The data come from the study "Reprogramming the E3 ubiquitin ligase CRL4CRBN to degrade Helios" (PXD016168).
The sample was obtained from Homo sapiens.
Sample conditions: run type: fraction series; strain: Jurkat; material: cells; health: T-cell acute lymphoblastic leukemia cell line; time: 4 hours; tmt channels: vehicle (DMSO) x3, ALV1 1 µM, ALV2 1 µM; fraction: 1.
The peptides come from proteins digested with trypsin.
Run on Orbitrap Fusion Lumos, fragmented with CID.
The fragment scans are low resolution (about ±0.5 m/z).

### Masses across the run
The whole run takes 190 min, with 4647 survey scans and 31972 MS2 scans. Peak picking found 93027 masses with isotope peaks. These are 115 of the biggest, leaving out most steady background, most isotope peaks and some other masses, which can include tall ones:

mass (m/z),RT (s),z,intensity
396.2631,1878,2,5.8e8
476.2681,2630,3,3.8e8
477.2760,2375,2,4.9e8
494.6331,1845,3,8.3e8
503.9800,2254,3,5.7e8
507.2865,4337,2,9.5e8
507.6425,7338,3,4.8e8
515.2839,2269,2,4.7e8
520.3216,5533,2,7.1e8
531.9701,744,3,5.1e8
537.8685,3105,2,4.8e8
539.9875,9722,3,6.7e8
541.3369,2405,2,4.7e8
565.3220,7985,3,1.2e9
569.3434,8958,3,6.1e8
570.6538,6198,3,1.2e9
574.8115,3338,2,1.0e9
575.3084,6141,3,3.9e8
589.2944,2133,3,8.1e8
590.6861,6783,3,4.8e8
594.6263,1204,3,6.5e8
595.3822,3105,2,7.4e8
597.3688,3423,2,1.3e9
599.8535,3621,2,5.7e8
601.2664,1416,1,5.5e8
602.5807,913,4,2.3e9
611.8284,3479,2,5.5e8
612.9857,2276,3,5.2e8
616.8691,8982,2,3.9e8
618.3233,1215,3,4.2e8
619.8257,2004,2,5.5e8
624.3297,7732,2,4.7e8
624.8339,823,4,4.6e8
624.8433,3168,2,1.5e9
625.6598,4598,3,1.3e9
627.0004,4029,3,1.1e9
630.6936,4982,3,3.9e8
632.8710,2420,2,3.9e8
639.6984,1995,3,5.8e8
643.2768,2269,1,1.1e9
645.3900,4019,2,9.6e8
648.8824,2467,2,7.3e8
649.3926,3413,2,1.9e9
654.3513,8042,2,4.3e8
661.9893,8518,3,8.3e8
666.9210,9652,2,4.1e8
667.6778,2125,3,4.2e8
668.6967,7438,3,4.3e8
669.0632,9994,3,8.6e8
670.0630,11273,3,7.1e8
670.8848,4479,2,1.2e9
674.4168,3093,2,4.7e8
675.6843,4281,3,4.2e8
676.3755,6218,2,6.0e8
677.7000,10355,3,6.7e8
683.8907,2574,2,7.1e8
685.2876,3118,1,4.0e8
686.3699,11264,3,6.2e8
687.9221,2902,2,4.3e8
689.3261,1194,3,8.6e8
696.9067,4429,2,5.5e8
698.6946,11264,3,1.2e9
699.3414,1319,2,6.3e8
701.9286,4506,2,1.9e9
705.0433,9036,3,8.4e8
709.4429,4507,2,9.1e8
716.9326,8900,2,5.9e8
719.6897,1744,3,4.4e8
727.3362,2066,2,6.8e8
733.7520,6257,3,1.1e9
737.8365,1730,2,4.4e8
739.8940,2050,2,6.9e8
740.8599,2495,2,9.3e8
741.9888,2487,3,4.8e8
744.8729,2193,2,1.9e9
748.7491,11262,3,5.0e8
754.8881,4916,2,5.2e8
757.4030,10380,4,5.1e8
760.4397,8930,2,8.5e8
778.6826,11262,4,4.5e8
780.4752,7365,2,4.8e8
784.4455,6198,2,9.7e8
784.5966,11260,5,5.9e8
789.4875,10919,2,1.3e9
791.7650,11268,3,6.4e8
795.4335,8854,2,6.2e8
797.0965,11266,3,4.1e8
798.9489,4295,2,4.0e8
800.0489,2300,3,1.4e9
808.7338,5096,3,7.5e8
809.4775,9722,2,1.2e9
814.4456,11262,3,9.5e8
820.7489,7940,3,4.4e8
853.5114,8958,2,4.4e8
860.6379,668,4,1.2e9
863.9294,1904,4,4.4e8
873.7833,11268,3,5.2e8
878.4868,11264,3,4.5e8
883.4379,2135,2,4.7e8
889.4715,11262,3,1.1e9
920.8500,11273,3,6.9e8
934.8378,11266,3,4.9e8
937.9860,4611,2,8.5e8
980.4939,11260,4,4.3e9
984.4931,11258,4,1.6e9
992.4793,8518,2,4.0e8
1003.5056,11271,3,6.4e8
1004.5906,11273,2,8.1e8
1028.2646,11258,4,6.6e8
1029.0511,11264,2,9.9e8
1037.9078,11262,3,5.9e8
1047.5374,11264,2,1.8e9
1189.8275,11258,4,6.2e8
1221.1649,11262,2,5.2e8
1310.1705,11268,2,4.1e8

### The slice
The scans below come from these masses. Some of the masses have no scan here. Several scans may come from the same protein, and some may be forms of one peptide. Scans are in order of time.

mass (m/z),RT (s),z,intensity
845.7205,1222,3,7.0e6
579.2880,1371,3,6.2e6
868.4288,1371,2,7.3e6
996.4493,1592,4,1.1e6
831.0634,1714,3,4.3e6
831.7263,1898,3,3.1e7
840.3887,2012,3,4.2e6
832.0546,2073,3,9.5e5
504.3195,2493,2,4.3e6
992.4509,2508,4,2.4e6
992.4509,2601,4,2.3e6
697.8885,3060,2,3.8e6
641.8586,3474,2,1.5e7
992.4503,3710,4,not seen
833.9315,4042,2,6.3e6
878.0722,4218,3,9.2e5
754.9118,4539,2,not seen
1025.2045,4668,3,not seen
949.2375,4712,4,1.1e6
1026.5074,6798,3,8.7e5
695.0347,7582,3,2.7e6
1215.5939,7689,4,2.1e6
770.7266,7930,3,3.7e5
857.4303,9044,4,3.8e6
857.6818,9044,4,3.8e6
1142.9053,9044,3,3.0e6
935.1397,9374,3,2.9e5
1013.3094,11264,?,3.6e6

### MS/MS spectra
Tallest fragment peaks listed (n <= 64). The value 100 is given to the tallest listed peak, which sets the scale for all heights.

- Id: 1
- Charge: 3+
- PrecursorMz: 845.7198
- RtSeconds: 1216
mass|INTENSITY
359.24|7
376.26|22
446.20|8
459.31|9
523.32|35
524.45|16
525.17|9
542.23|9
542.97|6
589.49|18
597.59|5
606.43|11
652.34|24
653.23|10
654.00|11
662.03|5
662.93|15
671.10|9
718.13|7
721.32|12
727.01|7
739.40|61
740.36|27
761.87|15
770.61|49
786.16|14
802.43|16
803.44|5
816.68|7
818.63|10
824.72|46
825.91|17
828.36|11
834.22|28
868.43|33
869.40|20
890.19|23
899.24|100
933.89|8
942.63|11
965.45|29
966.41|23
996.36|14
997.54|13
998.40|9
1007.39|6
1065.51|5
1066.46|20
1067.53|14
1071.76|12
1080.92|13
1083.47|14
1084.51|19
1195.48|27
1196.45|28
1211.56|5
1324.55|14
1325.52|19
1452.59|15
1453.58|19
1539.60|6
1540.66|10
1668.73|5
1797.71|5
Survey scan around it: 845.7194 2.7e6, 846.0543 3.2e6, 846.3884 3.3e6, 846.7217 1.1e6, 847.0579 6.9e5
Interpreted peaks: {"899.24": "b14²⁺", "739.40": "y4", "770.61": "b12²⁺", "523.32": "y2", "868.43": "y5", "965.45": "b7", "834.22": "b13²⁺", "1195.48": "b9", "740.36": "y4+i", "652.34": "y3", "966.41": "b7+i", "376.26": "y1", "869.40": "y5+i", "1066.46": "b8", "589.49": "b9-H2O²⁺", "524.45": "y2+i", "802.43": "b6", "662.93": "b10²⁺", "1452.59": "b11", "1324.55": "b10", "996.36": "y6", "1083.47": "y7", "786.16": "y11²⁺", "1067.53": "b8+i", "721.32": "y4-H2O", "654.00": "b10-H2O²⁺", "606.43": "y8²⁺", "942.63": "b15²⁺", "653.23": "y3+i", "671.10": "y9²⁺", "542.23": "y7²⁺", "446.20": "b2", "359.24": "b1", "1539.60": "b12", "1007.39": "b16²⁺", "803.44": "b6+i", "662.03": "y9-H2O²⁺", "1065.51": "y7-H2O", "1211.56": "y8"}
Proposed peptide: (+229.16)-ESPDGSYTEEQSQESEM(+15.99)K(+229.16) (confidence 0.99)
Protein: Formin-binding protein 1 (FNBP1, Q96RU3)

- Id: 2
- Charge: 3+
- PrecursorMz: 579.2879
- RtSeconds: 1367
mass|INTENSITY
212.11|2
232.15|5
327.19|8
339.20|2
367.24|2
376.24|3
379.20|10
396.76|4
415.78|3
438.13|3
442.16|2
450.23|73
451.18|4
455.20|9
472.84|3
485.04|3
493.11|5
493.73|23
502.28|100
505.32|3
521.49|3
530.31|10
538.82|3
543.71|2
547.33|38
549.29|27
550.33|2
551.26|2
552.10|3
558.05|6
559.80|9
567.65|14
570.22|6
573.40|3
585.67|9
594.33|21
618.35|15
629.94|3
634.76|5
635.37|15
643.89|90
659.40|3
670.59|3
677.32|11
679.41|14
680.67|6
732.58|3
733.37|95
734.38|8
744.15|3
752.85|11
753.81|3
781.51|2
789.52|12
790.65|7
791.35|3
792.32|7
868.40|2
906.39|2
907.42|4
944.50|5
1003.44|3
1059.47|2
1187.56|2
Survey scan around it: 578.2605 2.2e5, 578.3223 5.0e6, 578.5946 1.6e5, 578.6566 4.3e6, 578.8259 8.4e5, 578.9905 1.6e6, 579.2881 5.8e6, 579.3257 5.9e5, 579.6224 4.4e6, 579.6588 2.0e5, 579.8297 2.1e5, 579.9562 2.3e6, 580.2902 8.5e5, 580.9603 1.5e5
Interpreted peaks: {"502.28": "y9²⁺", "733.37": "b5", "643.89": "b10²⁺", "450.23": "y4", "549.29": "y5", "594.33": "b9²⁺", "618.35": "b4", "679.41": "b11²⁺", "677.32": "y6", "752.85": "b12²⁺", "530.31": "b8²⁺", "379.20": "y3", "559.80": "y10²⁺", "585.67": "b9-H2O²⁺ or b9-NH3²⁺", "734.38": "b5+i", "792.32": "y7", "232.15": "y2", "634.76": "b10-H2O²⁺", "944.50": "b7", "451.18": "y4+i", "396.76": "y7²⁺", "1003.44": "y9", "505.32": "b3", "472.84": "b7²⁺", "781.51": "b13²⁺", "550.33": "y5+i", "906.39": "y8", "1059.47": "b8", "1187.56": "b9", "339.20": "y6²⁺"}
Proposed peptide: (+229.16)-TSSLDPNDQVAM(+15.99)GR (confidence 0.99)
Protein: Protein AATF (AATF, Q9NY61)

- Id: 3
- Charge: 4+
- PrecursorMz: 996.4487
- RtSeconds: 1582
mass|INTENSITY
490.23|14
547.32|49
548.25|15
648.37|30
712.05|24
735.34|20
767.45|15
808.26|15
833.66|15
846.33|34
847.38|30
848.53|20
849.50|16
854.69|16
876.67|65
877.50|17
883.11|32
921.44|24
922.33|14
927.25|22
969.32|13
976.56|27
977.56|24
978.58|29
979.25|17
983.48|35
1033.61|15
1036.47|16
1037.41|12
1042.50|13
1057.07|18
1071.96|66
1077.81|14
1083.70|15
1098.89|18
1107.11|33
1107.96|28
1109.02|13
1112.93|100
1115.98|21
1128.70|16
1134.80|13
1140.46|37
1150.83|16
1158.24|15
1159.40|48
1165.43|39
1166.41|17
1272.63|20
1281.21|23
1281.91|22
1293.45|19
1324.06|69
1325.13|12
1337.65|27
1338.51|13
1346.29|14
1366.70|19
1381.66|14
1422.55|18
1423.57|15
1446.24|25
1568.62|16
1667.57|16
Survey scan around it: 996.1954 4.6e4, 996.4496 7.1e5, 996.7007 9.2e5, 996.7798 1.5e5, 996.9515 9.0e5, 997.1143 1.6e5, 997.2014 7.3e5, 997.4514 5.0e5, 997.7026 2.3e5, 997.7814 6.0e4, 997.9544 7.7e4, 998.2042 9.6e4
Interpreted peaks: {"1324.06": "b20²⁺", "876.67": "y12²⁺", "547.32": "y3", "1159.40": "y17²⁺", "1165.43": "b9", "983.48": "y22³⁺", "648.37": "y4", "978.58": "y7", "1337.65": "y10", "921.44": "b7", "1281.21": "y19²⁺", "1115.98": "y16²⁺", "735.34": "y5", "1293.45": "b10", "1057.07": "b17-H2O²⁺", "1422.55": "b11", "1166.41": "b9+i", "854.69": "y19³⁺", "1036.47": "b8", "849.50": "y6", "1423.57": "b11+i", "808.26": "b6", "548.25": "y3+i", "490.23": "y2", "922.33": "b7+i", "1042.50": "y15²⁺", "1338.51": "y10+i", "1037.41": "b8+i"}
Proposed peptide: (+229.16)-GGTM(+15.99)TDLDEQEDESM(+15.99)ETTGK(+229.16)DEDENSTGNK(+229.16) (confidence 0.99)
Protein: SWI/SNF complex subunit SMARCC2 (SMARCC2, Q8TAQ2)

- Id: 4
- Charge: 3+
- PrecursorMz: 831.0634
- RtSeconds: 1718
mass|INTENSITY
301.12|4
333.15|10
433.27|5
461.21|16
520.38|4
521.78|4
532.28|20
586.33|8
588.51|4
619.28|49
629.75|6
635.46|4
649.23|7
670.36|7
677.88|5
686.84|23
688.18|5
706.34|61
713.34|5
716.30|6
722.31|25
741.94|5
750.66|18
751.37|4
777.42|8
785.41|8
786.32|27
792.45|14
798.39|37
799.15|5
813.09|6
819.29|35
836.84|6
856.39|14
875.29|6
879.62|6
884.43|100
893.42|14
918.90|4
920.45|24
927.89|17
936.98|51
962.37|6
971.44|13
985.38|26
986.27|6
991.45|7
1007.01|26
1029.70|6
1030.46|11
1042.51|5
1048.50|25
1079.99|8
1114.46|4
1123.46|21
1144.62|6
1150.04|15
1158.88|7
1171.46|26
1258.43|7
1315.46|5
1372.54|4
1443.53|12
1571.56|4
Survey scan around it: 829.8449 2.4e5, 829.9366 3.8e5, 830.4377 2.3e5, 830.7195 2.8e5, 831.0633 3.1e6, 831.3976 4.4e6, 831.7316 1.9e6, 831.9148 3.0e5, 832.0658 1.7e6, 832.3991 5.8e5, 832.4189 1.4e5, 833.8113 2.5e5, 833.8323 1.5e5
Interpreted peaks: {"884.43": "b17-H2O²⁺", "706.34": "y7", "936.98": "b18²⁺", "619.28": "y6", "819.29": "y8", "786.32": "b15²⁺", "1171.46": "b9", "1007.01": "b20-H2O²⁺", "985.38": "b7", "1048.50": "y11", "722.31": "b13²⁺", "920.45": "y9", "686.84": "b12²⁺", "1123.46": "b22²⁺", "532.28": "y5", "750.66": "b14²⁺", "927.89": "b18-H2O²⁺", "461.21": "y4", "1150.04": "b23-H2O²⁺", "893.42": "b17²⁺", "856.39": "b6", "971.44": "b19-H2O²⁺", "1443.53": "b13", "1030.46": "y11-H2O", "333.15": "y3", "785.41": "b5", "1079.99": "b21²⁺", "586.33": "b9²⁺", "777.42": "b15-H2O²⁺", "1258.43": "b10", "991.45": "y10", "986.27": "b7+i", "836.84": "b16²⁺", "716.30": "y16-H2O²⁺", "1315.46": "b11", "713.34": "b13-H2O²⁺", "1042.51": "b8", "677.88": "b12-H2O²⁺", "741.94": "b14-H2O²⁺", "301.12": "b1", "918.90": "y20²⁺", "1114.46": "b22-H2O²⁺", "1372.54": "b12", "1571.56": "b15"}
Proposed peptide: (+229.16)-APEEEAEGESGGAGATLSSAQSAR (confidence 0.99)
Protein: Isoform 1 of PHD finger protein 1 (PHF1, O43189-2)

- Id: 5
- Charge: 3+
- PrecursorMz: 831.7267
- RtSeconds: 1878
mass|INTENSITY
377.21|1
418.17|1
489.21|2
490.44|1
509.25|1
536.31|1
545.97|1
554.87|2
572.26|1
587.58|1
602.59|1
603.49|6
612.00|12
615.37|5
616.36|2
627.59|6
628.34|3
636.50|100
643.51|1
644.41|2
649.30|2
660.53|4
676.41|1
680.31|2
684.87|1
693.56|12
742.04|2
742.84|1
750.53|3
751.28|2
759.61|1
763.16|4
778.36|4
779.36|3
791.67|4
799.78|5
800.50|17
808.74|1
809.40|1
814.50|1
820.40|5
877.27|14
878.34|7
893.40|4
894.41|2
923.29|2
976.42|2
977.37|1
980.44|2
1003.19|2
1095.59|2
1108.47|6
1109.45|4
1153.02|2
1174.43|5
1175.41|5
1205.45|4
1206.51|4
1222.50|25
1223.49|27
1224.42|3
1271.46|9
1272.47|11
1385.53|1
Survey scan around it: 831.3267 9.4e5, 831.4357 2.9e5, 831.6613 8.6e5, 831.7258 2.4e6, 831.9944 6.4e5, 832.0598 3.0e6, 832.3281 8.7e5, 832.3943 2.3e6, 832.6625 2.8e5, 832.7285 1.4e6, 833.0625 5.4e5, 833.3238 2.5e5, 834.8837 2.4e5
Interpreted peaks: {"636.50": "y11²⁺", "1222.50": "b9", "877.27": "y7", "612.00": "b9²⁺", "693.56": "y12²⁺", "1271.46": "y11", "878.34": "y7+i", "1108.47": "b8", "1174.43": "y10", "615.37": "b4", "1175.41": "y10+i", "778.36": "b5", "763.16": "y6", "1205.45": "b9-NH3", "893.40": "b6", "1109.45": "b8+i", "779.36": "b5+i", "894.41": "b6+i", "976.42": "y8", "980.44": "b7", "616.36": "b4+i", "977.37": "y8+i", "1385.53": "y12"}
Proposed peptide: (+229.16)-QSGLYDSQNPPTVNNC(+57.02)AQDR (confidence 0.99)
Protein: Formin-binding protein 1 (FNBP1, Q96RU3)

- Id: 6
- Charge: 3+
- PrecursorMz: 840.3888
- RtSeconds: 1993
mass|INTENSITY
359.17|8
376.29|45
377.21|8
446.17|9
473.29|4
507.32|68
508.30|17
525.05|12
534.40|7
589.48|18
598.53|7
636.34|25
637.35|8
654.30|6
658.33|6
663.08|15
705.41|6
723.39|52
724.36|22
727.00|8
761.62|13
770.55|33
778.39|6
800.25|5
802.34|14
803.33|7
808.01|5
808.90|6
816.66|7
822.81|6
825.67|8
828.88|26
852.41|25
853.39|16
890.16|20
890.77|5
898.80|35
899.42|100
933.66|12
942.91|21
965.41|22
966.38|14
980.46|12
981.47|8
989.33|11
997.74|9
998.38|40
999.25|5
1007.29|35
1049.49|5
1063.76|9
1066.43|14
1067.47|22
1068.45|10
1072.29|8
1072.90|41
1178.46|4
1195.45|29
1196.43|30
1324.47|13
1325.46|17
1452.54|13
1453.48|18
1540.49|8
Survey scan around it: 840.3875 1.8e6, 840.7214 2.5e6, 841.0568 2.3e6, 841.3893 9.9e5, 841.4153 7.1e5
Relative to scan 1, this peptide measures about 15.99 Da lighter. The peaks in common include that scan's b6, b7, b8, b11, b12²⁺, b14²⁺, b16²⁺ and y1. Shifted by that mass: that scan's y2 to 507.32, y3 to 636.34, y4 to 723.39, y5 to 852.41, y6 to 980.46.
Interpreted peaks: {"507.32": "y2", "723.39": "y4", "376.29": "y1", "1072.90": "b17²⁺", "998.38": "b16-H2O²⁺", "1007.29": "b16²⁺", "898.80": "b14²⁺", "770.55": "b12²⁺", "1195.45": "b9 or y8", "636.34": "y3", "852.41": "y5", "965.41": "b7", "1067.47": "y7", "724.36": "y4+i", "508.30": "y2+i", "853.39": "y5+i", "663.08": "y9²⁺ or b10²⁺", "966.38": "b7+i", "802.34": "b6", "1066.43": "b8", "1324.47": "b10 or y9", "1452.54": "b11", "980.46": "y6", "933.66": "b15-H2O²⁺", "989.33": "y15²⁺", "1068.45": "y7+i", "446.17": "b2", "377.21": "y1+i", "637.35": "y3+i", "727.00": "b11²⁺", "981.47": "y6+i", "359.17": "b1", "534.40": "y7²⁺", "803.33": "b6+i", "705.41": "y4-H2O", "658.33": "b4"}
Proposed peptide: (+229.16)-ESPDGSYTEEQSQESEMK(+229.16) (confidence 0.99)
Protein: Formin-binding protein 1 (FNBP1, Q96RU3)

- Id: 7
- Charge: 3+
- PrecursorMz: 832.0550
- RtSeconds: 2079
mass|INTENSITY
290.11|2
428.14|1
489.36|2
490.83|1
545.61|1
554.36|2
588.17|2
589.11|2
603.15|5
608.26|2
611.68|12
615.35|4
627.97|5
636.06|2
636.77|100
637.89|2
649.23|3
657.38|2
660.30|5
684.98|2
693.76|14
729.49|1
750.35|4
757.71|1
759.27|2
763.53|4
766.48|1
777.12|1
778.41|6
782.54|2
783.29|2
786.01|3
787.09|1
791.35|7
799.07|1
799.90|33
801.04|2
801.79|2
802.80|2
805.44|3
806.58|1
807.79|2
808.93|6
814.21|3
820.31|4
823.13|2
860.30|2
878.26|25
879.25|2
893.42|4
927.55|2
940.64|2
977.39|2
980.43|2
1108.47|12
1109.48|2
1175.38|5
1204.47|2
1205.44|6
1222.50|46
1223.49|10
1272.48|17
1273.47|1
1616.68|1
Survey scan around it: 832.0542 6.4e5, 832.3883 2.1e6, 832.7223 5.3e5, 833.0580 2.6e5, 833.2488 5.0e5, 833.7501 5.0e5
Relative to scan 5, the neutral mass is about 0.98 Da heavier. The peaks in common include scan 5's b4, b5, b6, b8, b9, b9²⁺, y11²⁺ and y12²⁺.
Interpreted peaks: {"636.77": "y11²⁺", "1222.50": "b9", "799.90": "b13-H2O²⁺", "878.26": "y7", "1272.48": "y11", "693.76": "y12²⁺", "611.68": "b9²⁺", "1108.47": "b8", "1223.49": "b9+i", "808.93": "b13²⁺", "778.41": "b5", "1205.44": "b9-NH3", "627.97": "y11-H2O²⁺", "660.30": "b10²⁺", "1175.38": "y10", "615.35": "b4", "893.42": "b6", "649.23": "y5", "879.25": "y7+i", "684.98": "y12-H2O²⁺", "588.17": "y10²⁺", "1109.48": "b8+i", "1273.47": "y11+i"}
Proposed peptide: (+229.16)-QSGLYDSQNPPTVN(+0.98)NC(+57.02)AQDR (confidence 0.75); alternatively (+229.16)-QSGLYDSQNPPTVNN(+0.98)C(+57.02)AQDR (confidence 0.20)
The peaks do not settle the modification site.
Protein: Formin-binding protein 1 (FNBP1, Q96RU3)

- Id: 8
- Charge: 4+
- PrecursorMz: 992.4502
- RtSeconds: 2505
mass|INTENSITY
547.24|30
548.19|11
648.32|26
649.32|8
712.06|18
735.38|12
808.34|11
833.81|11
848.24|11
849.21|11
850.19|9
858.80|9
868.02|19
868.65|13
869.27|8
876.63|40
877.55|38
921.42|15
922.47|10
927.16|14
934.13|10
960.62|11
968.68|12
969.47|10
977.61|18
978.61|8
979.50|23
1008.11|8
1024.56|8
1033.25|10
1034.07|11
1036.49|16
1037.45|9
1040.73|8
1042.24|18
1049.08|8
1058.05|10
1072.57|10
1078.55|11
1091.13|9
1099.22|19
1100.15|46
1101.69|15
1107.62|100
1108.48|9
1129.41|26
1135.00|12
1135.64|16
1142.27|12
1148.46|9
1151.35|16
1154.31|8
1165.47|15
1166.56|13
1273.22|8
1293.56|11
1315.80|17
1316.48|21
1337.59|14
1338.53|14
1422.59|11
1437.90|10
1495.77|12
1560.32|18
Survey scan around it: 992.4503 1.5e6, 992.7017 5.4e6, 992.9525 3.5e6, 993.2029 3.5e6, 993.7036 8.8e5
Against scan 3, the neutral mass is about 15.99 Da lighter. The peaks in common include scan 3's b10, b11, y3, y4, y5, y10, y12²⁺ and y15²⁺. Shifted by that mass, divided by the ion's charge: scan 3's b20²⁺ to 1315.80, y16²⁺ to 1107.62, y17²⁺ to 1151.35, y19²⁺ to 1273.22.
Interpreted peaks: {"1107.62": "y16²⁺", "876.63": "y12²⁺", "547.24": "y3", "648.32": "y4", "1042.24": "y15²⁺", "977.61": "y14²⁺", "1315.80": "b20²⁺", "1151.35": "y17²⁺", "1036.49": "b8", "921.42": "b7", "1165.47": "b9", "1337.59": "y10", "927.16": "y13²⁺", "1338.53": "y10+i", "1166.56": "b9+i", "735.38": "y5", "808.34": "b6", "1293.56": "b10", "1422.59": "b11", "548.19": "y3+i", "922.47": "b7+i", "1437.90": "b22²⁺", "1058.05": "b17²⁺", "1037.45": "b8+i", "1049.08": "b17-H2O²⁺", "1273.22": "y19²⁺", "649.32": "y4+i"}
Proposed peptide: (+229.16)-GGTM(+15.99)TDLDEQEDESMETTGK(+229.16)DEDENSTGNK(+229.16) (confidence 0.99)
Protein: SWI/SNF complex subunit SMARCC2 (SMARCC2, Q8TAQ2)

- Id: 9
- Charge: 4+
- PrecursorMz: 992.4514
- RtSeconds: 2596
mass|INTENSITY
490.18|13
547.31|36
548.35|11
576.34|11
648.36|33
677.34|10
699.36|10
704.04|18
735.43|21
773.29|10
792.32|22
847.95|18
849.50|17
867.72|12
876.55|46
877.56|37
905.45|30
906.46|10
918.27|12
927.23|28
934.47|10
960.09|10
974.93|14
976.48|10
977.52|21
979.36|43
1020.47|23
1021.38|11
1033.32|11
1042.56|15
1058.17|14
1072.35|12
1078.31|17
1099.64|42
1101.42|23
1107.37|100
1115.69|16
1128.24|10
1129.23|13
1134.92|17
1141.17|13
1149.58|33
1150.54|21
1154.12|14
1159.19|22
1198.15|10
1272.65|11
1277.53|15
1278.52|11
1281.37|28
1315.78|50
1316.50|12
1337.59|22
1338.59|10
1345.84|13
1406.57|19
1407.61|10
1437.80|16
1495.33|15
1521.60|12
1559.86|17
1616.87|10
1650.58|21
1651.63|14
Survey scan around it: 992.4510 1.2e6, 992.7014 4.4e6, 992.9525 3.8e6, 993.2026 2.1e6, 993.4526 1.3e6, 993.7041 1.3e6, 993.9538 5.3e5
Same precursor as scan 8, but 2 min later. A modification may sit on another residue here, which would move the fragments between the two sites. Shared peaks include that scan's b17²⁺, b20²⁺, b22²⁺, y3, y4, y5, y10 and y12²⁺.
Interpreted peaks: {"1315.78": "b20²⁺", "876.55": "y12²⁺", "1099.64": "b18-H2O²⁺", "547.31": "y3", "1149.58": "b9", "648.36": "y4", "905.45": "b7", "1281.37": "y19²⁺", "1020.47": "b8", "1159.19": "y17²⁺", "1337.59": "y10", "792.32": "b6", "1650.58": "b13", "1150.54": "b9+i", "735.43": "y5", "1406.57": "b11", "847.95": "y11²⁺", "849.50": "y6", "1559.86": "b24²⁺", "1115.69": "y16²⁺", "1437.80": "b22²⁺", "1277.53": "b10", "1495.33": "b23²⁺", "1651.63": "b13+i", "1058.17": "b17²⁺", "1345.84": "y20²⁺", "490.18": "y2 or y7²⁺", "1521.60": "b12", "1021.38": "b8+i", "548.35": "y3+i", "576.34": "b4", "1278.52": "b10+i", "773.29": "y17³⁺", "1407.61": "b11+i", "1338.59": "y10+i", "677.34": "b5", "1616.87": "b25²⁺", "906.46": "b7+i"}
Proposed peptide: (+229.16)-GGTMTDLDEQEDESM(+15.99)ETTGK(+229.16)DEDENSTGNK(+229.16) (confidence 0.99)
Protein: SWI/SNF complex subunit SMARCC2 (SMARCC2, Q8TAQ2)

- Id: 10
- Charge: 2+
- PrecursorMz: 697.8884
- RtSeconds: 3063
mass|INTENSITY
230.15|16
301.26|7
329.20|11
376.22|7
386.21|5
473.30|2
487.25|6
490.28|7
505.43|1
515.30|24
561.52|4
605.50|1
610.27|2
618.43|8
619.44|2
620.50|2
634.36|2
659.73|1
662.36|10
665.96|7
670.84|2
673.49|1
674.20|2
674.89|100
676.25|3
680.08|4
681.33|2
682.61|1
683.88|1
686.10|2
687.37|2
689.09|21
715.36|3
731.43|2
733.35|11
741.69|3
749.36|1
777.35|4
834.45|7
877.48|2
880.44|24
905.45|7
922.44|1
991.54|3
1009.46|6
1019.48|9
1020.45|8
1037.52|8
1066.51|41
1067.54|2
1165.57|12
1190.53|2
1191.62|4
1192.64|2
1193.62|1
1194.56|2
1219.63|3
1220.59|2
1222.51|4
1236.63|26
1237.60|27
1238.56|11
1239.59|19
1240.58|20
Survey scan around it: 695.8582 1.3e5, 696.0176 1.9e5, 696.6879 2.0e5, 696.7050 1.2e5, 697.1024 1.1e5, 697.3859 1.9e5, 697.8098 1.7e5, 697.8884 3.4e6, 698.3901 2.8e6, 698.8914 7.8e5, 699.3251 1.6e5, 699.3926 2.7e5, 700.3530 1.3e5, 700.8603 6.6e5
Interpreted peaks: {"1066.51": "y8", "880.44": "y6", "515.30": "b3", "689.09": "precursor-H2O²⁺", "329.20": "b1", "733.35": "y5", "662.36": "b4", "1019.48": "b8", "618.43": "y4", "905.45": "b7", "834.45": "b6", "376.22": "y1", "301.26": "a1", "490.28": "y2", "487.25": "a3", "1009.46": "y7", "386.21": "b2", "777.35": "b5", "561.52": "y3", "715.36": "y5-H2O", "1067.54": "y8+i", "634.36": "a4", "473.30": "y2-NH3", "619.44": "y4+i"}
Proposed peptide: (+229.16)-VGEFS(+27.99)GANK(+229.16) (confidence 0.90)
Protein: Thioredoxin (TXN, P10599)

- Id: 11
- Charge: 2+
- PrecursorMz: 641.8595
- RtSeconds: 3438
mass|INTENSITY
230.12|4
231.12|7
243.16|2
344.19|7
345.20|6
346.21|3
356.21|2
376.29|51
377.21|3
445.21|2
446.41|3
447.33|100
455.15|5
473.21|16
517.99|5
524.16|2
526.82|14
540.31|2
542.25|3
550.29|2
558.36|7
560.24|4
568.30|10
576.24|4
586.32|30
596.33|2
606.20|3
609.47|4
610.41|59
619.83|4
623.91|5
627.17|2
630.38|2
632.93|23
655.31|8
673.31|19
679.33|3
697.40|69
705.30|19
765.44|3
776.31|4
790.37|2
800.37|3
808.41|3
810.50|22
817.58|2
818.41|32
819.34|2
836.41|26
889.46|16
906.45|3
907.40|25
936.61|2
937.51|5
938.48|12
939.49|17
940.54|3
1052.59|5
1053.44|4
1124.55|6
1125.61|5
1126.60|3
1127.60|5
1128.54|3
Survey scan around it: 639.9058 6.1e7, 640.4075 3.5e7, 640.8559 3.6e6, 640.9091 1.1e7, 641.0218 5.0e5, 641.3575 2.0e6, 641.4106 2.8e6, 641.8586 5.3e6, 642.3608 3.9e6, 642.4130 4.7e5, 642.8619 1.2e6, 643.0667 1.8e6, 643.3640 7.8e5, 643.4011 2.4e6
Interpreted peaks: {"447.33": "y2", "697.40": "y4", "610.41": "y3", "376.29": "y1", "818.41": "b7-H2O", "586.32": "b5", "836.41": "b7", "907.40": "b8", "632.93": "precursor-H2O²⁺", "810.50": "y5", "673.31": "b6", "939.49": "y6", "889.46": "b8-H2O", "473.21": "b4", "526.82": "y7²⁺", "568.30": "b5-H2O", "655.31": "b6-H2O", "231.12": "b2", "344.19": "b3", "558.36": "a5", "1052.59": "y7", "455.15": "b4-H2O", "1053.44": "y7+i", "377.21": "y1+i", "679.33": "y4-H2O", "940.54": "y6+i", "808.41": "a7", "819.34": "b7-H2O+i", "445.21": "a4"}
Proposed peptide: TEIELSYAK(+229.16) (confidence 0.99)
Protein: Formin-binding protein 1 (FNBP1, Q96RU3)

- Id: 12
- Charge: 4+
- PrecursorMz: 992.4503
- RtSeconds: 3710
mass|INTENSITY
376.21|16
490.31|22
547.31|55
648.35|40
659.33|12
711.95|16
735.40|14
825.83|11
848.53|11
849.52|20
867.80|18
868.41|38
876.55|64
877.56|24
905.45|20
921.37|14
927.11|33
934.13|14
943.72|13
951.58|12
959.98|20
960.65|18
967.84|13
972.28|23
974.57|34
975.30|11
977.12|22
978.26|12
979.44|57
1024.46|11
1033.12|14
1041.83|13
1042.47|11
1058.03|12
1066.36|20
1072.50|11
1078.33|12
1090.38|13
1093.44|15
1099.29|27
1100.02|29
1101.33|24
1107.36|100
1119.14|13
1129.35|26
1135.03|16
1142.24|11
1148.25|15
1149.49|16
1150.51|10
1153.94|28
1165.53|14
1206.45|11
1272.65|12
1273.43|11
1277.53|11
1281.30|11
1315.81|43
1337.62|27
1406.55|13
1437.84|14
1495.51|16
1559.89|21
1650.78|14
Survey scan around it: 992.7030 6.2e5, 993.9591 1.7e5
Same precursor as scan 8, but 20 min later. A modification may sit on another residue here, which would move the fragments between the two sites. Shared peaks include that scan's b22²⁺, y3, y4, y5, y10, y12²⁺, y13²⁺ and y15²⁺.
Interpreted peaks: {"876.55": "y12²⁺", "547.31": "y3", "1315.81": "b20²⁺", "648.35": "y4", "927.11": "y13²⁺", "1337.62": "y10", "490.31": "y2", "1559.89": "b24²⁺", "849.52": "y6", "905.45": "b7", "376.21": "y1", "1149.49": "b9", "1093.44": "y8", "1033.12": "y15-H2O²⁺", "735.40": "y5", "1650.78": "b13", "1437.84": "b22²⁺", "1406.55": "b11", "659.33": "b5-H2O", "1058.03": "b17²⁺", "1042.47": "y15²⁺", "1277.53": "b10", "1281.30": "y19²⁺", "1150.51": "b9+i"}
Proposed peptide: (+229.16)-GGTMTDLDEQEDESM(+15.99)ETTGK(+229.16)DEDENSTGNK(+229.16) (confidence 0.95)
Protein: SWI/SNF complex subunit SMARCC2 (SMARCC2, Q8TAQ2)

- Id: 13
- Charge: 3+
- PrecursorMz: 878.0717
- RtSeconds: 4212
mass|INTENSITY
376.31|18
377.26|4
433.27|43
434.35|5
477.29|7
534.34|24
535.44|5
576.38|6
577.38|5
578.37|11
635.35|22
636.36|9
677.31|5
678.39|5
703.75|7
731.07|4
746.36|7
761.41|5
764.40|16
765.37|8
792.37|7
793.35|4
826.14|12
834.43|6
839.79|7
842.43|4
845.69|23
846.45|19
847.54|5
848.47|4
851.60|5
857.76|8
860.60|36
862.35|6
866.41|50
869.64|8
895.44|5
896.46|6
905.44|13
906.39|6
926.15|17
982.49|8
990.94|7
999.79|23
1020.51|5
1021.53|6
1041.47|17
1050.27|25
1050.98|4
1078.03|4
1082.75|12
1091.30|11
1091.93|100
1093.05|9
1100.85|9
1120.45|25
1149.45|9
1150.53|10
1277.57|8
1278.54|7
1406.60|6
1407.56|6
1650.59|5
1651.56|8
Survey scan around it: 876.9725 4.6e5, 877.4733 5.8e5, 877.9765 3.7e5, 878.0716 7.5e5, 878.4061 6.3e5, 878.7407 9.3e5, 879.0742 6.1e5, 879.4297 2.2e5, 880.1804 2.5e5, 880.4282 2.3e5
Relative to scan 12, the neutral mass is about 1334.58 Da lighter. Recurring here: scan 12's b7, b9, b10, b11, b13 and y1.
Interpreted peaks: {"1091.93": "b18-H2O²⁺", "433.27": "y2", "860.60": "b14-H2O²⁺", "1120.45": "b19-H2O²⁺ or b19-NH3²⁺", "1050.27": "b17²⁺", "534.34": "y3", "999.79": "b16²⁺", "635.35": "y4", "376.31": "y1", "926.15": "b15-H2O²⁺", "764.40": "y5", "905.44": "b7", "826.14": "b13²⁺", "1100.85": "b18²⁺", "1149.45": "b9", "636.36": "y4+i", "765.37": "y5+i", "869.64": "b14²⁺", "982.49": "y7", "1277.57": "b10", "792.37": "b6", "746.36": "y5-H2O", "1278.54": "b10+i", "703.75": "b11²⁺", "1406.60": "b11", "906.39": "b7+i", "576.38": "b4", "1407.56": "b11+i", "678.39": "y10²⁺", "434.35": "y2+i", "1020.51": "b8", "895.44": "y6", "535.44": "y3+i", "1650.59": "b13", "761.41": "b12²⁺", "677.31": "b5", "377.26": "y1+i", "793.35": "b6+i"}
Proposed peptide: (+229.16)-GGTMTDLDEQEDESMETTGK(+229.16) (confidence 0.99)
Protein: SWI/SNF complex subunit SMARCC2 (SMARCC2, Q8TAQ2)

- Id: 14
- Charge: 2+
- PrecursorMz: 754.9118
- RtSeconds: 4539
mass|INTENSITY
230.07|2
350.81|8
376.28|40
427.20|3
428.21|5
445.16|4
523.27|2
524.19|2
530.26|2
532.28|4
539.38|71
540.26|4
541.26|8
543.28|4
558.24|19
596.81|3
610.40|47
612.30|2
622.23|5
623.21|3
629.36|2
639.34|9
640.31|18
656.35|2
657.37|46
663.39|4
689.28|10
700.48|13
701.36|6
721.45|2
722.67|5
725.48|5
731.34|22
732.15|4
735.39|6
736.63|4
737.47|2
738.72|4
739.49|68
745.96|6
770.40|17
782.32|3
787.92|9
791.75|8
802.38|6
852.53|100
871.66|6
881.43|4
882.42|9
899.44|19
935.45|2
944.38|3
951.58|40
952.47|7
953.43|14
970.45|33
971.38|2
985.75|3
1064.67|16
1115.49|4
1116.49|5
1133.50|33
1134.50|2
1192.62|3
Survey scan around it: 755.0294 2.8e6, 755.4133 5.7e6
Interpreted peaks: {"852.53": "y5", "539.38": "y2", "739.49": "y4", "610.40": "y3", "657.37": "b6", "951.58": "y6", "376.28": "y1", "1133.50": "b10", "970.45": "b9", "558.24": "b5", "899.44": "b8", "640.31": "b6-NH3", "770.40": "b7", "1064.67": "y7", "953.43": "b9-NH3", "882.42": "b8-NH3", "639.34": "b6-H2O", "541.26": "b5-NH3", "745.96": "precursor-H2O²⁺", "1116.49": "b10-NH3", "428.21": "b4-NH3", "881.43": "b8-H2O", "445.16": "b4", "1115.49": "b10-H2O", "427.20": "b4-H2O", "1192.62": "y8", "1134.50": "b10+i", "230.07": "b2", "721.45": "y4-H2O", "629.36": "a6", "530.26": "a5", "971.38": "b9+i"}
Proposed peptide: NDSQLVIEAYK(+229.16) (confidence 0.99)
Protein: Formin-binding protein 1 (FNBP1, Q96RU3)

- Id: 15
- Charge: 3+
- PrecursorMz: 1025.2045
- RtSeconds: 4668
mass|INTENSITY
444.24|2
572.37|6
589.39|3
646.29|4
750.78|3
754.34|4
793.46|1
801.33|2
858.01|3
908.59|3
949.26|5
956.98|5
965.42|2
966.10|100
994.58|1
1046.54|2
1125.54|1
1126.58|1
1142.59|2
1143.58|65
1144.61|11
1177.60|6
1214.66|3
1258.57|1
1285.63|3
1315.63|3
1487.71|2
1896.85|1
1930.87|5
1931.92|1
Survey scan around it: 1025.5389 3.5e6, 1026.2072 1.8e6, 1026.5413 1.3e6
Interpreted peaks: {"966.10": "b14²⁺", "1143.58": "y8", "1144.61": "y8+i", "572.37": "y8²⁺", "1177.60": "b7", "949.26": "y15²⁺", "956.98": "b14-H2O²⁺", "1930.87": "b14", "646.29": "b4", "1285.63": "b20²⁺", "1214.66": "y18²⁺", "858.01": "b12²⁺", "589.39": "b7²⁺", "908.59": "b13²⁺", "750.78": "b10²⁺", "1315.63": "y20²⁺", "801.33": "b11²⁺", "1046.54": "y7", "444.24": "b2", "1258.57": "y9", "793.46": "y4", "1931.92": "b14+i", "1896.85": "y15"}
Proposed peptide: (+229.16)-VDSDSSK(+229.16)PPETLTDPPGVC(+57.02)QEK(+229.16) (confidence 0.99)
Protein: Protein PRRC2C (PRRC2C, Q9Y520)

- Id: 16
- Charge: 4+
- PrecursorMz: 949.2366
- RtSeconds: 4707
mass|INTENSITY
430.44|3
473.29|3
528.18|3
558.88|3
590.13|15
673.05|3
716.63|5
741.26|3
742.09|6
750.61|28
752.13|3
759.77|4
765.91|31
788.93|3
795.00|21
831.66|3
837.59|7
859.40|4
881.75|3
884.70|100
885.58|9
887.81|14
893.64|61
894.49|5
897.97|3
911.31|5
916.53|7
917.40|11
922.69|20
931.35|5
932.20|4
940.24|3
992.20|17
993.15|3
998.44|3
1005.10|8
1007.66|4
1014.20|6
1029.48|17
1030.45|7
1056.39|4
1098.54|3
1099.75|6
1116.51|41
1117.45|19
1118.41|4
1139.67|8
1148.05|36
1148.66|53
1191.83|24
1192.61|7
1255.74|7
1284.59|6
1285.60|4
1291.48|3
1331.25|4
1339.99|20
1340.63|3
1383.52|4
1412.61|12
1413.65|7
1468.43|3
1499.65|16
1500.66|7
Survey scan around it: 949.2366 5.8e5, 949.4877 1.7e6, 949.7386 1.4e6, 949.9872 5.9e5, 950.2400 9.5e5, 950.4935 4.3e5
Interpreted peaks: {"884.70": "y15²⁺", "893.64": "y24³⁺", "1116.51": "b9", "1148.05": "y20²⁺", "765.91": "y20³⁺", "750.61": "b13²⁺", "1191.83": "y21²⁺", "795.00": "y21³⁺", "922.69": "y25³⁺", "1339.99": "y24²⁺", "1117.45": "b9+i", "1029.48": "b8", "992.20": "y17²⁺", "1499.65": "b13", "887.81": "y24-H2O³⁺ or y24-NH3³⁺", "1412.61": "b12", "1005.10": "b18-H2O²⁺", "1030.45": "b8+i", "1500.66": "b13+i", "1255.74": "y22²⁺", "1413.65": "b12+i", "1014.20": "b18²⁺", "1284.59": "b11", "1099.75": "y19²⁺", "859.40": "y6", "1285.60": "b11+i", "1468.43": "b27²⁺", "473.29": "b2", "673.05": "y10²⁺", "1098.54": "b9-H2O"}
Proposed peptide: (+229.16)-DQPDGSSLSPAQSPSQSQPPAASSLREPGLESK(+229.16) (confidence 0.99)
Protein: Myosin phosphatase Rho-interacting protein (MPRIP, Q6WCQ1)

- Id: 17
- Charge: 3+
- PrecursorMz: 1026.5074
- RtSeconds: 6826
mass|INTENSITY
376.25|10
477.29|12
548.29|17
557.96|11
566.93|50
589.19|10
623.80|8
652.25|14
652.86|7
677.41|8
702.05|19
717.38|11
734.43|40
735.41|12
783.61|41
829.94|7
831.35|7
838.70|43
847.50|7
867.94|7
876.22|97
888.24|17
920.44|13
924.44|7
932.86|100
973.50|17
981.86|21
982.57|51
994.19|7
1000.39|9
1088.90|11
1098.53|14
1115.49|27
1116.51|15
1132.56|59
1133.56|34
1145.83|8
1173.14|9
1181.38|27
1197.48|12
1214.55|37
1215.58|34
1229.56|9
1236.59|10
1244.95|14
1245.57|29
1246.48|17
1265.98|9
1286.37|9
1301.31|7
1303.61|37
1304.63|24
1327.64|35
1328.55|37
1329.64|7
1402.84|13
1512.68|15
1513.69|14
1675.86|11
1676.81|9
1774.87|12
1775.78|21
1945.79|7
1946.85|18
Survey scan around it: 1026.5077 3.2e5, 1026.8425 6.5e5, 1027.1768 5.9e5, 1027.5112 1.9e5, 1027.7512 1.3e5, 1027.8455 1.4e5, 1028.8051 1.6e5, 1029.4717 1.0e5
Interpreted peaks: {"932.86": "y16²⁺", "876.22": "y15²⁺", "1132.56": "y9", "566.93": "y9²⁺", "838.70": "b15²⁺", "783.61": "y13²⁺", "734.43": "y5", "1214.55": "b11", "1303.61": "y11", "1327.64": "b12", "1133.56": "y9+i", "1215.58": "b11+i", "1245.57": "y22²⁺", "1181.38": "y21²⁺", "1115.49": "b10", "1304.63": "y11+i", "981.86": "y17²⁺", "702.05": "y12²⁺", "548.29": "y3", "888.24": "b16²⁺", "1116.51": "b10+i", "1512.68": "b14", "1098.53": "b10-NH3", "1513.69": "b14+i", "652.25": "y11²⁺", "920.44": "y7", "1402.84": "y25²⁺", "1197.48": "b11-NH3", "477.29": "y2", "1774.87": "b16", "735.41": "y5+i", "717.38": "b6 or y5-NH3", "1088.90": "y19²⁺", "1675.86": "b15", "376.25": "y1", "1236.59": "y22-NH3²⁺ or y22-H2O²⁺", "589.19": "b5", "1229.56": "y10-NH3", "1676.81": "b15+i", "1265.98": "b24²⁺", "1145.83": "y20²⁺", "623.80": "y10²⁺", "677.41": "y4", "1301.31": "b25²⁺", "924.44": "y16-NH3²⁺", "847.50": "y14²⁺", "1945.79": "b18"}
Proposed peptide: C(+57.02)ISEVQANNVVLGQYVGNPDGEGEATK(+229.16) (confidence 0.99)
Protein: Glucose-6-phosphate 1-dehydrogenase (G6PD, P11413)

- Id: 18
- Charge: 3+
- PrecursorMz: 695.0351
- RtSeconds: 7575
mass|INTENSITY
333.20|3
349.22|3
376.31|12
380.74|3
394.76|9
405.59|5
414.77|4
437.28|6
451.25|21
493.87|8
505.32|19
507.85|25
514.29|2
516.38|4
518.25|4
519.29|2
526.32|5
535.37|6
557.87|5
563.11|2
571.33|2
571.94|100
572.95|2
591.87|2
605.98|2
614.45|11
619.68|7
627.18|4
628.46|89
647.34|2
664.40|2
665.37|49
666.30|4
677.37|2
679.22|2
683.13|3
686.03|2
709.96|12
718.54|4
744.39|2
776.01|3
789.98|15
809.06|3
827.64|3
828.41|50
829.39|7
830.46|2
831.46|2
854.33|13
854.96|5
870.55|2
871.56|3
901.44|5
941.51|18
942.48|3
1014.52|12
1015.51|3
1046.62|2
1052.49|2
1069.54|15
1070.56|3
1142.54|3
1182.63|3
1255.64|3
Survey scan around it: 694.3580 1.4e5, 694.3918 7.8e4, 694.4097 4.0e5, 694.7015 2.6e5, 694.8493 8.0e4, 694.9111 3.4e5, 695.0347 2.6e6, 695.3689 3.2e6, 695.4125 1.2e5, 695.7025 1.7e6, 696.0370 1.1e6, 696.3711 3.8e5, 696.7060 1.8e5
Interpreted peaks: {"571.94": "b7²⁺", "628.46": "b8²⁺", "828.41": "y4", "665.37": "y3", "507.85": "b6²⁺", "451.25": "b5²⁺", "505.32": "y2", "941.51": "y5", "789.98": "b10²⁺", "1069.54": "y6", "854.33": "b11²⁺ or y11²⁺", "1014.52": "b6", "709.96": "b9²⁺", "376.31": "y1", "394.76": "b4²⁺", "829.39": "y4+i", "535.37": "y6²⁺", "901.44": "b5", "526.32": "y6-H2O²⁺", "666.30": "y3+i", "414.77": "y4²⁺", "1142.54": "b7", "1015.51": "b6+i", "1255.64": "b8", "942.48": "y5+i", "1182.63": "y7", "333.20": "y3²⁺", "349.22": "a1", "1070.56": "y6+i", "1052.49": "y6-NH3", "514.29": "b2"}
Proposed peptide: (+229.16)-FHNC(+57.02)LIQLYC(+57.02)EK(+229.16) (confidence 0.99)
Protein: Vam6/Vps39-like protein (VPS39, Q96JC1)

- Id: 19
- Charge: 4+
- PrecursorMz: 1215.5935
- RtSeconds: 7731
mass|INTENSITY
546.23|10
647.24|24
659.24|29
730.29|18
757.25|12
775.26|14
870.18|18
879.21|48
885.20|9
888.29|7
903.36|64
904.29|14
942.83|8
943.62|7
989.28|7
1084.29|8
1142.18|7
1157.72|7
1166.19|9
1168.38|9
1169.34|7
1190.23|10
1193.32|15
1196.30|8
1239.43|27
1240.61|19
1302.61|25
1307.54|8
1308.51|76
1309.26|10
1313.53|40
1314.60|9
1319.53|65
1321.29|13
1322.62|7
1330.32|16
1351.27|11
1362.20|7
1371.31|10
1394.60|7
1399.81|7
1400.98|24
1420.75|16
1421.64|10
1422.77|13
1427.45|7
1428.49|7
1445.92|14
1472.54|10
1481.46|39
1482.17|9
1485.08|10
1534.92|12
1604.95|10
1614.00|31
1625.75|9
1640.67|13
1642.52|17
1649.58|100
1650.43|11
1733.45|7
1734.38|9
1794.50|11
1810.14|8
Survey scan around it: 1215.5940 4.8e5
Interpreted peaks: no assignments
Proposed peptide: no reliable match

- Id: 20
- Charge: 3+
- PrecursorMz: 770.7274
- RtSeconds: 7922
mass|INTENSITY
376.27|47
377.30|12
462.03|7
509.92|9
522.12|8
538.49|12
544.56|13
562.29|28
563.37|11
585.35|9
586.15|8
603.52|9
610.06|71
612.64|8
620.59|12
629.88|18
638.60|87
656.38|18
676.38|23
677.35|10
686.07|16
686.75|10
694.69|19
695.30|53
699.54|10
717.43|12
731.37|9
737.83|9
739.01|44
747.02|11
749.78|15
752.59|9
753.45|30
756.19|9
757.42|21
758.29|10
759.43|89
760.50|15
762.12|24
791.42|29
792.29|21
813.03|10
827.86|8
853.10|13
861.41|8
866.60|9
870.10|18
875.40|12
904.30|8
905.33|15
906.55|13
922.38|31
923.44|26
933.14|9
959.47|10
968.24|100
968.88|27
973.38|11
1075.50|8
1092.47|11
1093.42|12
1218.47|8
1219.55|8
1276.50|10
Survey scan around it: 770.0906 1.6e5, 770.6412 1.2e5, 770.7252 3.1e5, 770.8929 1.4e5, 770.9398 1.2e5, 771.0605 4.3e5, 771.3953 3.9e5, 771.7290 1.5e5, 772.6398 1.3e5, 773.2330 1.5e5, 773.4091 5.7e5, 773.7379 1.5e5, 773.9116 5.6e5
Interpreted peaks: {"968.24": "b15²⁺", "638.60": "b10²⁺", "610.06": "b9²⁺", "695.30": "b11²⁺", "376.27": "y1", "922.38": "y5", "791.42": "y4", "562.29": "y2", "676.38": "y3", "757.42": "b5", "656.38": "b4", "686.07": "b11-H2O²⁺", "544.56": "b8²⁺", "377.30": "y1+i", "875.40": "b14²⁺", "1092.47": "y7", "563.37": "y2+i", "677.35": "y3+i", "758.29": "b5+i", "585.35": "b3", "827.86": "y12²⁺", "612.64": "y8²⁺", "1218.47": "b9", "1075.50": "y7-NH3", "462.03": "y5²⁺"}
Proposed peptide: (+229.16)-VQQATSENMGLMDNWK(+229.16) (confidence 0.99)
Protein: CAP-Gly domain-containing linker protein 2 (CLIP2, Q9UDT6)

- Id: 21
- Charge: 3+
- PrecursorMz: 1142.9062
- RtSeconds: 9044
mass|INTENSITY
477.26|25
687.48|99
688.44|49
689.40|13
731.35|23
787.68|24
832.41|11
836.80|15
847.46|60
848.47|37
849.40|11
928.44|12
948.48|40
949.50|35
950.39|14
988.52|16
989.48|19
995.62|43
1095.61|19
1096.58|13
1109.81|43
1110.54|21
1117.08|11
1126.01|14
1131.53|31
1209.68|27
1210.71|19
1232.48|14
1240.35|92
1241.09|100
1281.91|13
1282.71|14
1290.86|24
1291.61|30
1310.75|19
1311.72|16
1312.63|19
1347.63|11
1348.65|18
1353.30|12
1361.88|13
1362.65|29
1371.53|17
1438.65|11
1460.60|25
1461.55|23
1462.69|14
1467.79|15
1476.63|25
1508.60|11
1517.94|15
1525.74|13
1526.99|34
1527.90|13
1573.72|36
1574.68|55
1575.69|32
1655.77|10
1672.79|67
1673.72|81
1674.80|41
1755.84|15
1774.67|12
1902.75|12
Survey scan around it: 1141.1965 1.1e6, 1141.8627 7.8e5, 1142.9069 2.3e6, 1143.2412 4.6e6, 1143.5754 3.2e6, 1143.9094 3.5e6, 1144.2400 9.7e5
Interpreted peaks: {"687.48": "y4", "1240.35": "b21²⁺", "1673.72": "b14+i", "1672.79": "b14", "847.46": "y5", "688.44": "y4+i", "1109.81": "b19²⁺", "948.48": "y6", "848.47": "y5+i", "1573.72": "b13", "1362.65": "y22²⁺", "1209.68": "y8", "1460.60": "b12", "477.26": "y2", "787.68": "b13²⁺", "1290.86": "b22²⁺", "1461.55": "b12+i", "1210.71": "y8+i", "1095.61": "y7", "1310.75": "y9", "1311.72": "y9+i", "988.52": "b8", "836.80": "b14²⁺", "1755.84": "b15-H2O", "1232.48": "b10", "1096.58": "y7+i", "1525.74": "y11", "1347.63": "b11", "1438.65": "y10", "832.41": "b6"}
Proposed peptide: (+229.16)-EADGTEGVDEDIIVTQSQTNFTC(+57.02)PITK(+229.16) (confidence 0.99)
Protein: E3 SUMO-protein ligase NSE2 (NSMCE2, Q96MF7)

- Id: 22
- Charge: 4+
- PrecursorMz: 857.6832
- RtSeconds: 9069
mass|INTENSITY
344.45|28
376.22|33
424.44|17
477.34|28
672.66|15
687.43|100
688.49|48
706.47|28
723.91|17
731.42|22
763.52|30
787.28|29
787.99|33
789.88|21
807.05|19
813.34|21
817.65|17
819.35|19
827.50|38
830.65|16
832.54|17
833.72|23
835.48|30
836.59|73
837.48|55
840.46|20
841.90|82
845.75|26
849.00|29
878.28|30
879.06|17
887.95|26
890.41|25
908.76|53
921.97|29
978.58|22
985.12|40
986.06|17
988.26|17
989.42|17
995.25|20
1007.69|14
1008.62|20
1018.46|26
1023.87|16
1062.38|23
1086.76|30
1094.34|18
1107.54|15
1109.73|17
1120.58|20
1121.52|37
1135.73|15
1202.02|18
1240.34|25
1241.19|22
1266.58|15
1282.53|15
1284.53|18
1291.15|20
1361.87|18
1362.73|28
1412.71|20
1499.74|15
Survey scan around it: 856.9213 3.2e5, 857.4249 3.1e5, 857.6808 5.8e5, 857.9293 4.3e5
Interpreted peaks: {"687.43": "y4", "836.59": "b14²⁺", "688.49": "y4+i", "827.50": "y12²⁺", "376.22": "y1", "878.28": "y13²⁺", "763.52": "y11²⁺", "787.28": "b13²⁺", "477.34": "y2", "344.45": "y4²⁺", "1362.73": "y22²⁺", "1240.34": "b21²⁺", "995.25": "b17²⁺", "424.44": "y5²⁺", "1109.73": "b19²⁺", "988.26": "b8", "832.54": "b6"}
Proposed peptide: (+229.16)-EADGTEGVDEDIIVTQSQTNFTC(+57.02)PITK(+229.16) via the M+1 peak (confidence 0.90)
Protein: E3 SUMO-protein ligase NSE2 (NSMCE2, Q96MF7)

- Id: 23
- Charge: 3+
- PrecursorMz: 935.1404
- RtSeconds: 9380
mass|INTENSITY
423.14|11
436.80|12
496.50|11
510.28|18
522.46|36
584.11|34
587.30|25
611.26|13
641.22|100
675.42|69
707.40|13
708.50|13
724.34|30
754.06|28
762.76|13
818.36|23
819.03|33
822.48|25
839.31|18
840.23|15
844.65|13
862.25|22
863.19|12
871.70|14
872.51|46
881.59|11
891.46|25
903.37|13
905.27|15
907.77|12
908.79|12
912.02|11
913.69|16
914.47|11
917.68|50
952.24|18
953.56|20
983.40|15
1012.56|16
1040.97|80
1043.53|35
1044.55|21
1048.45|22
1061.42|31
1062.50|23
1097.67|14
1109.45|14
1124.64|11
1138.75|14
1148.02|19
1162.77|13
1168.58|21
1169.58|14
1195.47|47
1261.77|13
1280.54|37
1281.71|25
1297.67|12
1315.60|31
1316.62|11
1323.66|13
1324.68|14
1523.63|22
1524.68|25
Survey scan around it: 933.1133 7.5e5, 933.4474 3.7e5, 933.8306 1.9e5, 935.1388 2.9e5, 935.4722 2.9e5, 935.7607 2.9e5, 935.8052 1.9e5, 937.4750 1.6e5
Interpreted peaks: {"1040.97": "b14²⁺", "872.51": "b4", "1280.54": "b7 or y11-NH3", "1315.60": "b19²⁺", "724.34": "y6", "754.06": "b9²⁺", "587.30": "b1", "1524.68": "y13+i", "818.36": "b10²⁺", "1523.63": "y13", "862.25": "b11²⁺", "1168.58": "y10", "1148.02": "b16²⁺", "510.28": "y4 or b5²⁺", "839.31": "y7", "1169.58": "y10+i", "1109.45": "y19²⁺", "611.26": "y5", "762.76": "y13²⁺", "1297.67": "y11", "436.80": "b4²⁺"}
Proposed peptide: (+229.16)-K(+229.16)PGMFFNPEESELDLTYGN(+0.98)R (confidence 0.80)
Protein: Glucose-6-phosphate 1-dehydrogenase (G6PD, P11413), if the peptide is right

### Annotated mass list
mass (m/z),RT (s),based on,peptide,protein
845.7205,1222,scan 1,(+229.16)-ESPDGSYTEEQSQESEM(+15.99)K(+229.16),FNBP1
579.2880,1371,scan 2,(+229.16)-TSSLDPNDQVAM(+15.99)GR,AATF
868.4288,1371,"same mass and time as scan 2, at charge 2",(+229.16)-TSSLDPNDQVAM(+15.99)GR,AATF
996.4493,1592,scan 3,(+229.16)-GGTM(+15.99)TDLDEQEDESM(+15.99)ETTGK(+229.16)DEDENSTGNK(+229.16),SMARCC2
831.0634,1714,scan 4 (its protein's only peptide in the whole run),(+229.16)-APEEEAEGESGGAGATLSSAQSAR,PHF1 (rests on one peptide)
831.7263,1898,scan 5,(+229.16)-QSGLYDSQNPPTVNNC(+57.02)AQDR,FNBP1
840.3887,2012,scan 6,(+229.16)-ESPDGSYTEEQSQESEMK(+229.16),FNBP1
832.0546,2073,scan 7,(+229.16)-QSGLYDSQNPPTVN(+0.98)NC(+57.02)AQDR (site uncertain),FNBP1
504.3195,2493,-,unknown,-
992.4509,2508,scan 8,(+229.16)-GGTM(+15.99)TDLDEQEDESMETTGK(+229.16)DEDENSTGNK(+229.16),SMARCC2
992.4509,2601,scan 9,(+229.16)-GGTMTDLDEQEDESM(+15.99)ETTGK(+229.16)DEDENSTGNK(+229.16),SMARCC2
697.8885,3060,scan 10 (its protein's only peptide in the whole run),(+229.16)-VGEFS(+27.99)GANK(+229.16),TXN (rests on one peptide)
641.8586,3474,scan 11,TEIELSYAK(+229.16),FNBP1
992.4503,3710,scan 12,(+229.16)-GGTMTDLDEQEDESM(+15.99)ETTGK(+229.16)DEDENSTGNK(+229.16),SMARCC2
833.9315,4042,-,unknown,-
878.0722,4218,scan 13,(+229.16)-GGTMTDLDEQEDESMETTGK(+229.16),SMARCC2
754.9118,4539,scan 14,NDSQLVIEAYK(+229.16),FNBP1
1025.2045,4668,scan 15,(+229.16)-VDSDSSK(+229.16)PPETLTDPPGVC(+57.02)QEK(+229.16),PRRC2C
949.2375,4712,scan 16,(+229.16)-DQPDGSSLSPAQSPSQSQPPAASSLREPGLESK(+229.16),MPRIP
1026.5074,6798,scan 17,C(+57.02)ISEVQANNVVLGQYVGNPDGEGEATK(+229.16),G6PD
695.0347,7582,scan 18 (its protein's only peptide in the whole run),(+229.16)-FHNC(+57.02)LIQLYC(+57.02)EK(+229.16),VPS39 (rests on one peptide)
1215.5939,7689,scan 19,unknown,-
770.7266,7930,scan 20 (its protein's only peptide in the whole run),(+229.16)-VQQATSENMGLMDNWK(+229.16),CLIP2 (rests on one peptide)
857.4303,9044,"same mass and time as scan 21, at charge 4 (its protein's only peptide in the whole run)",(+229.16)-EADGTEGVDEDIIVTQSQTNFTC(+57.02)PITK(+229.16),NSMCE2 (rests on one peptide)
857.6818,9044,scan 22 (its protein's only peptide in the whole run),(+229.16)-EADGTEGVDEDIIVTQSQTNFTC(+57.02)PITK(+229.16) via the M+1 peak,NSMCE2 (rests on one peptide)
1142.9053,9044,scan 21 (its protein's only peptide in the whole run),(+229.16)-EADGTEGVDEDIIVTQSQTNFTC(+57.02)PITK(+229.16),NSMCE2 (rests on one peptide)
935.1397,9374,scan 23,(+229.16)-K(+229.16)PGMFFNPEESELDLTYGN(+0.98)R (uncertain),"G6PD, if the peptide is right"
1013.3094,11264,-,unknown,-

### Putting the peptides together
- Scans 1, 5, 6, 7, 11 and 14: 4 peptides of Formin-binding protein 1 (FNBP1, Q96RU3). These scans cover residues 36-44, 263-273 and 496-533 of its 617 residues.
- Scans 3, 8, 9, 12 and 13: 2 peptides of SWI/SNF complex subunit SMARCC2 (SMARCC2, Q8TAQ2). These scans cover residues 374-403 of its 1214 residues.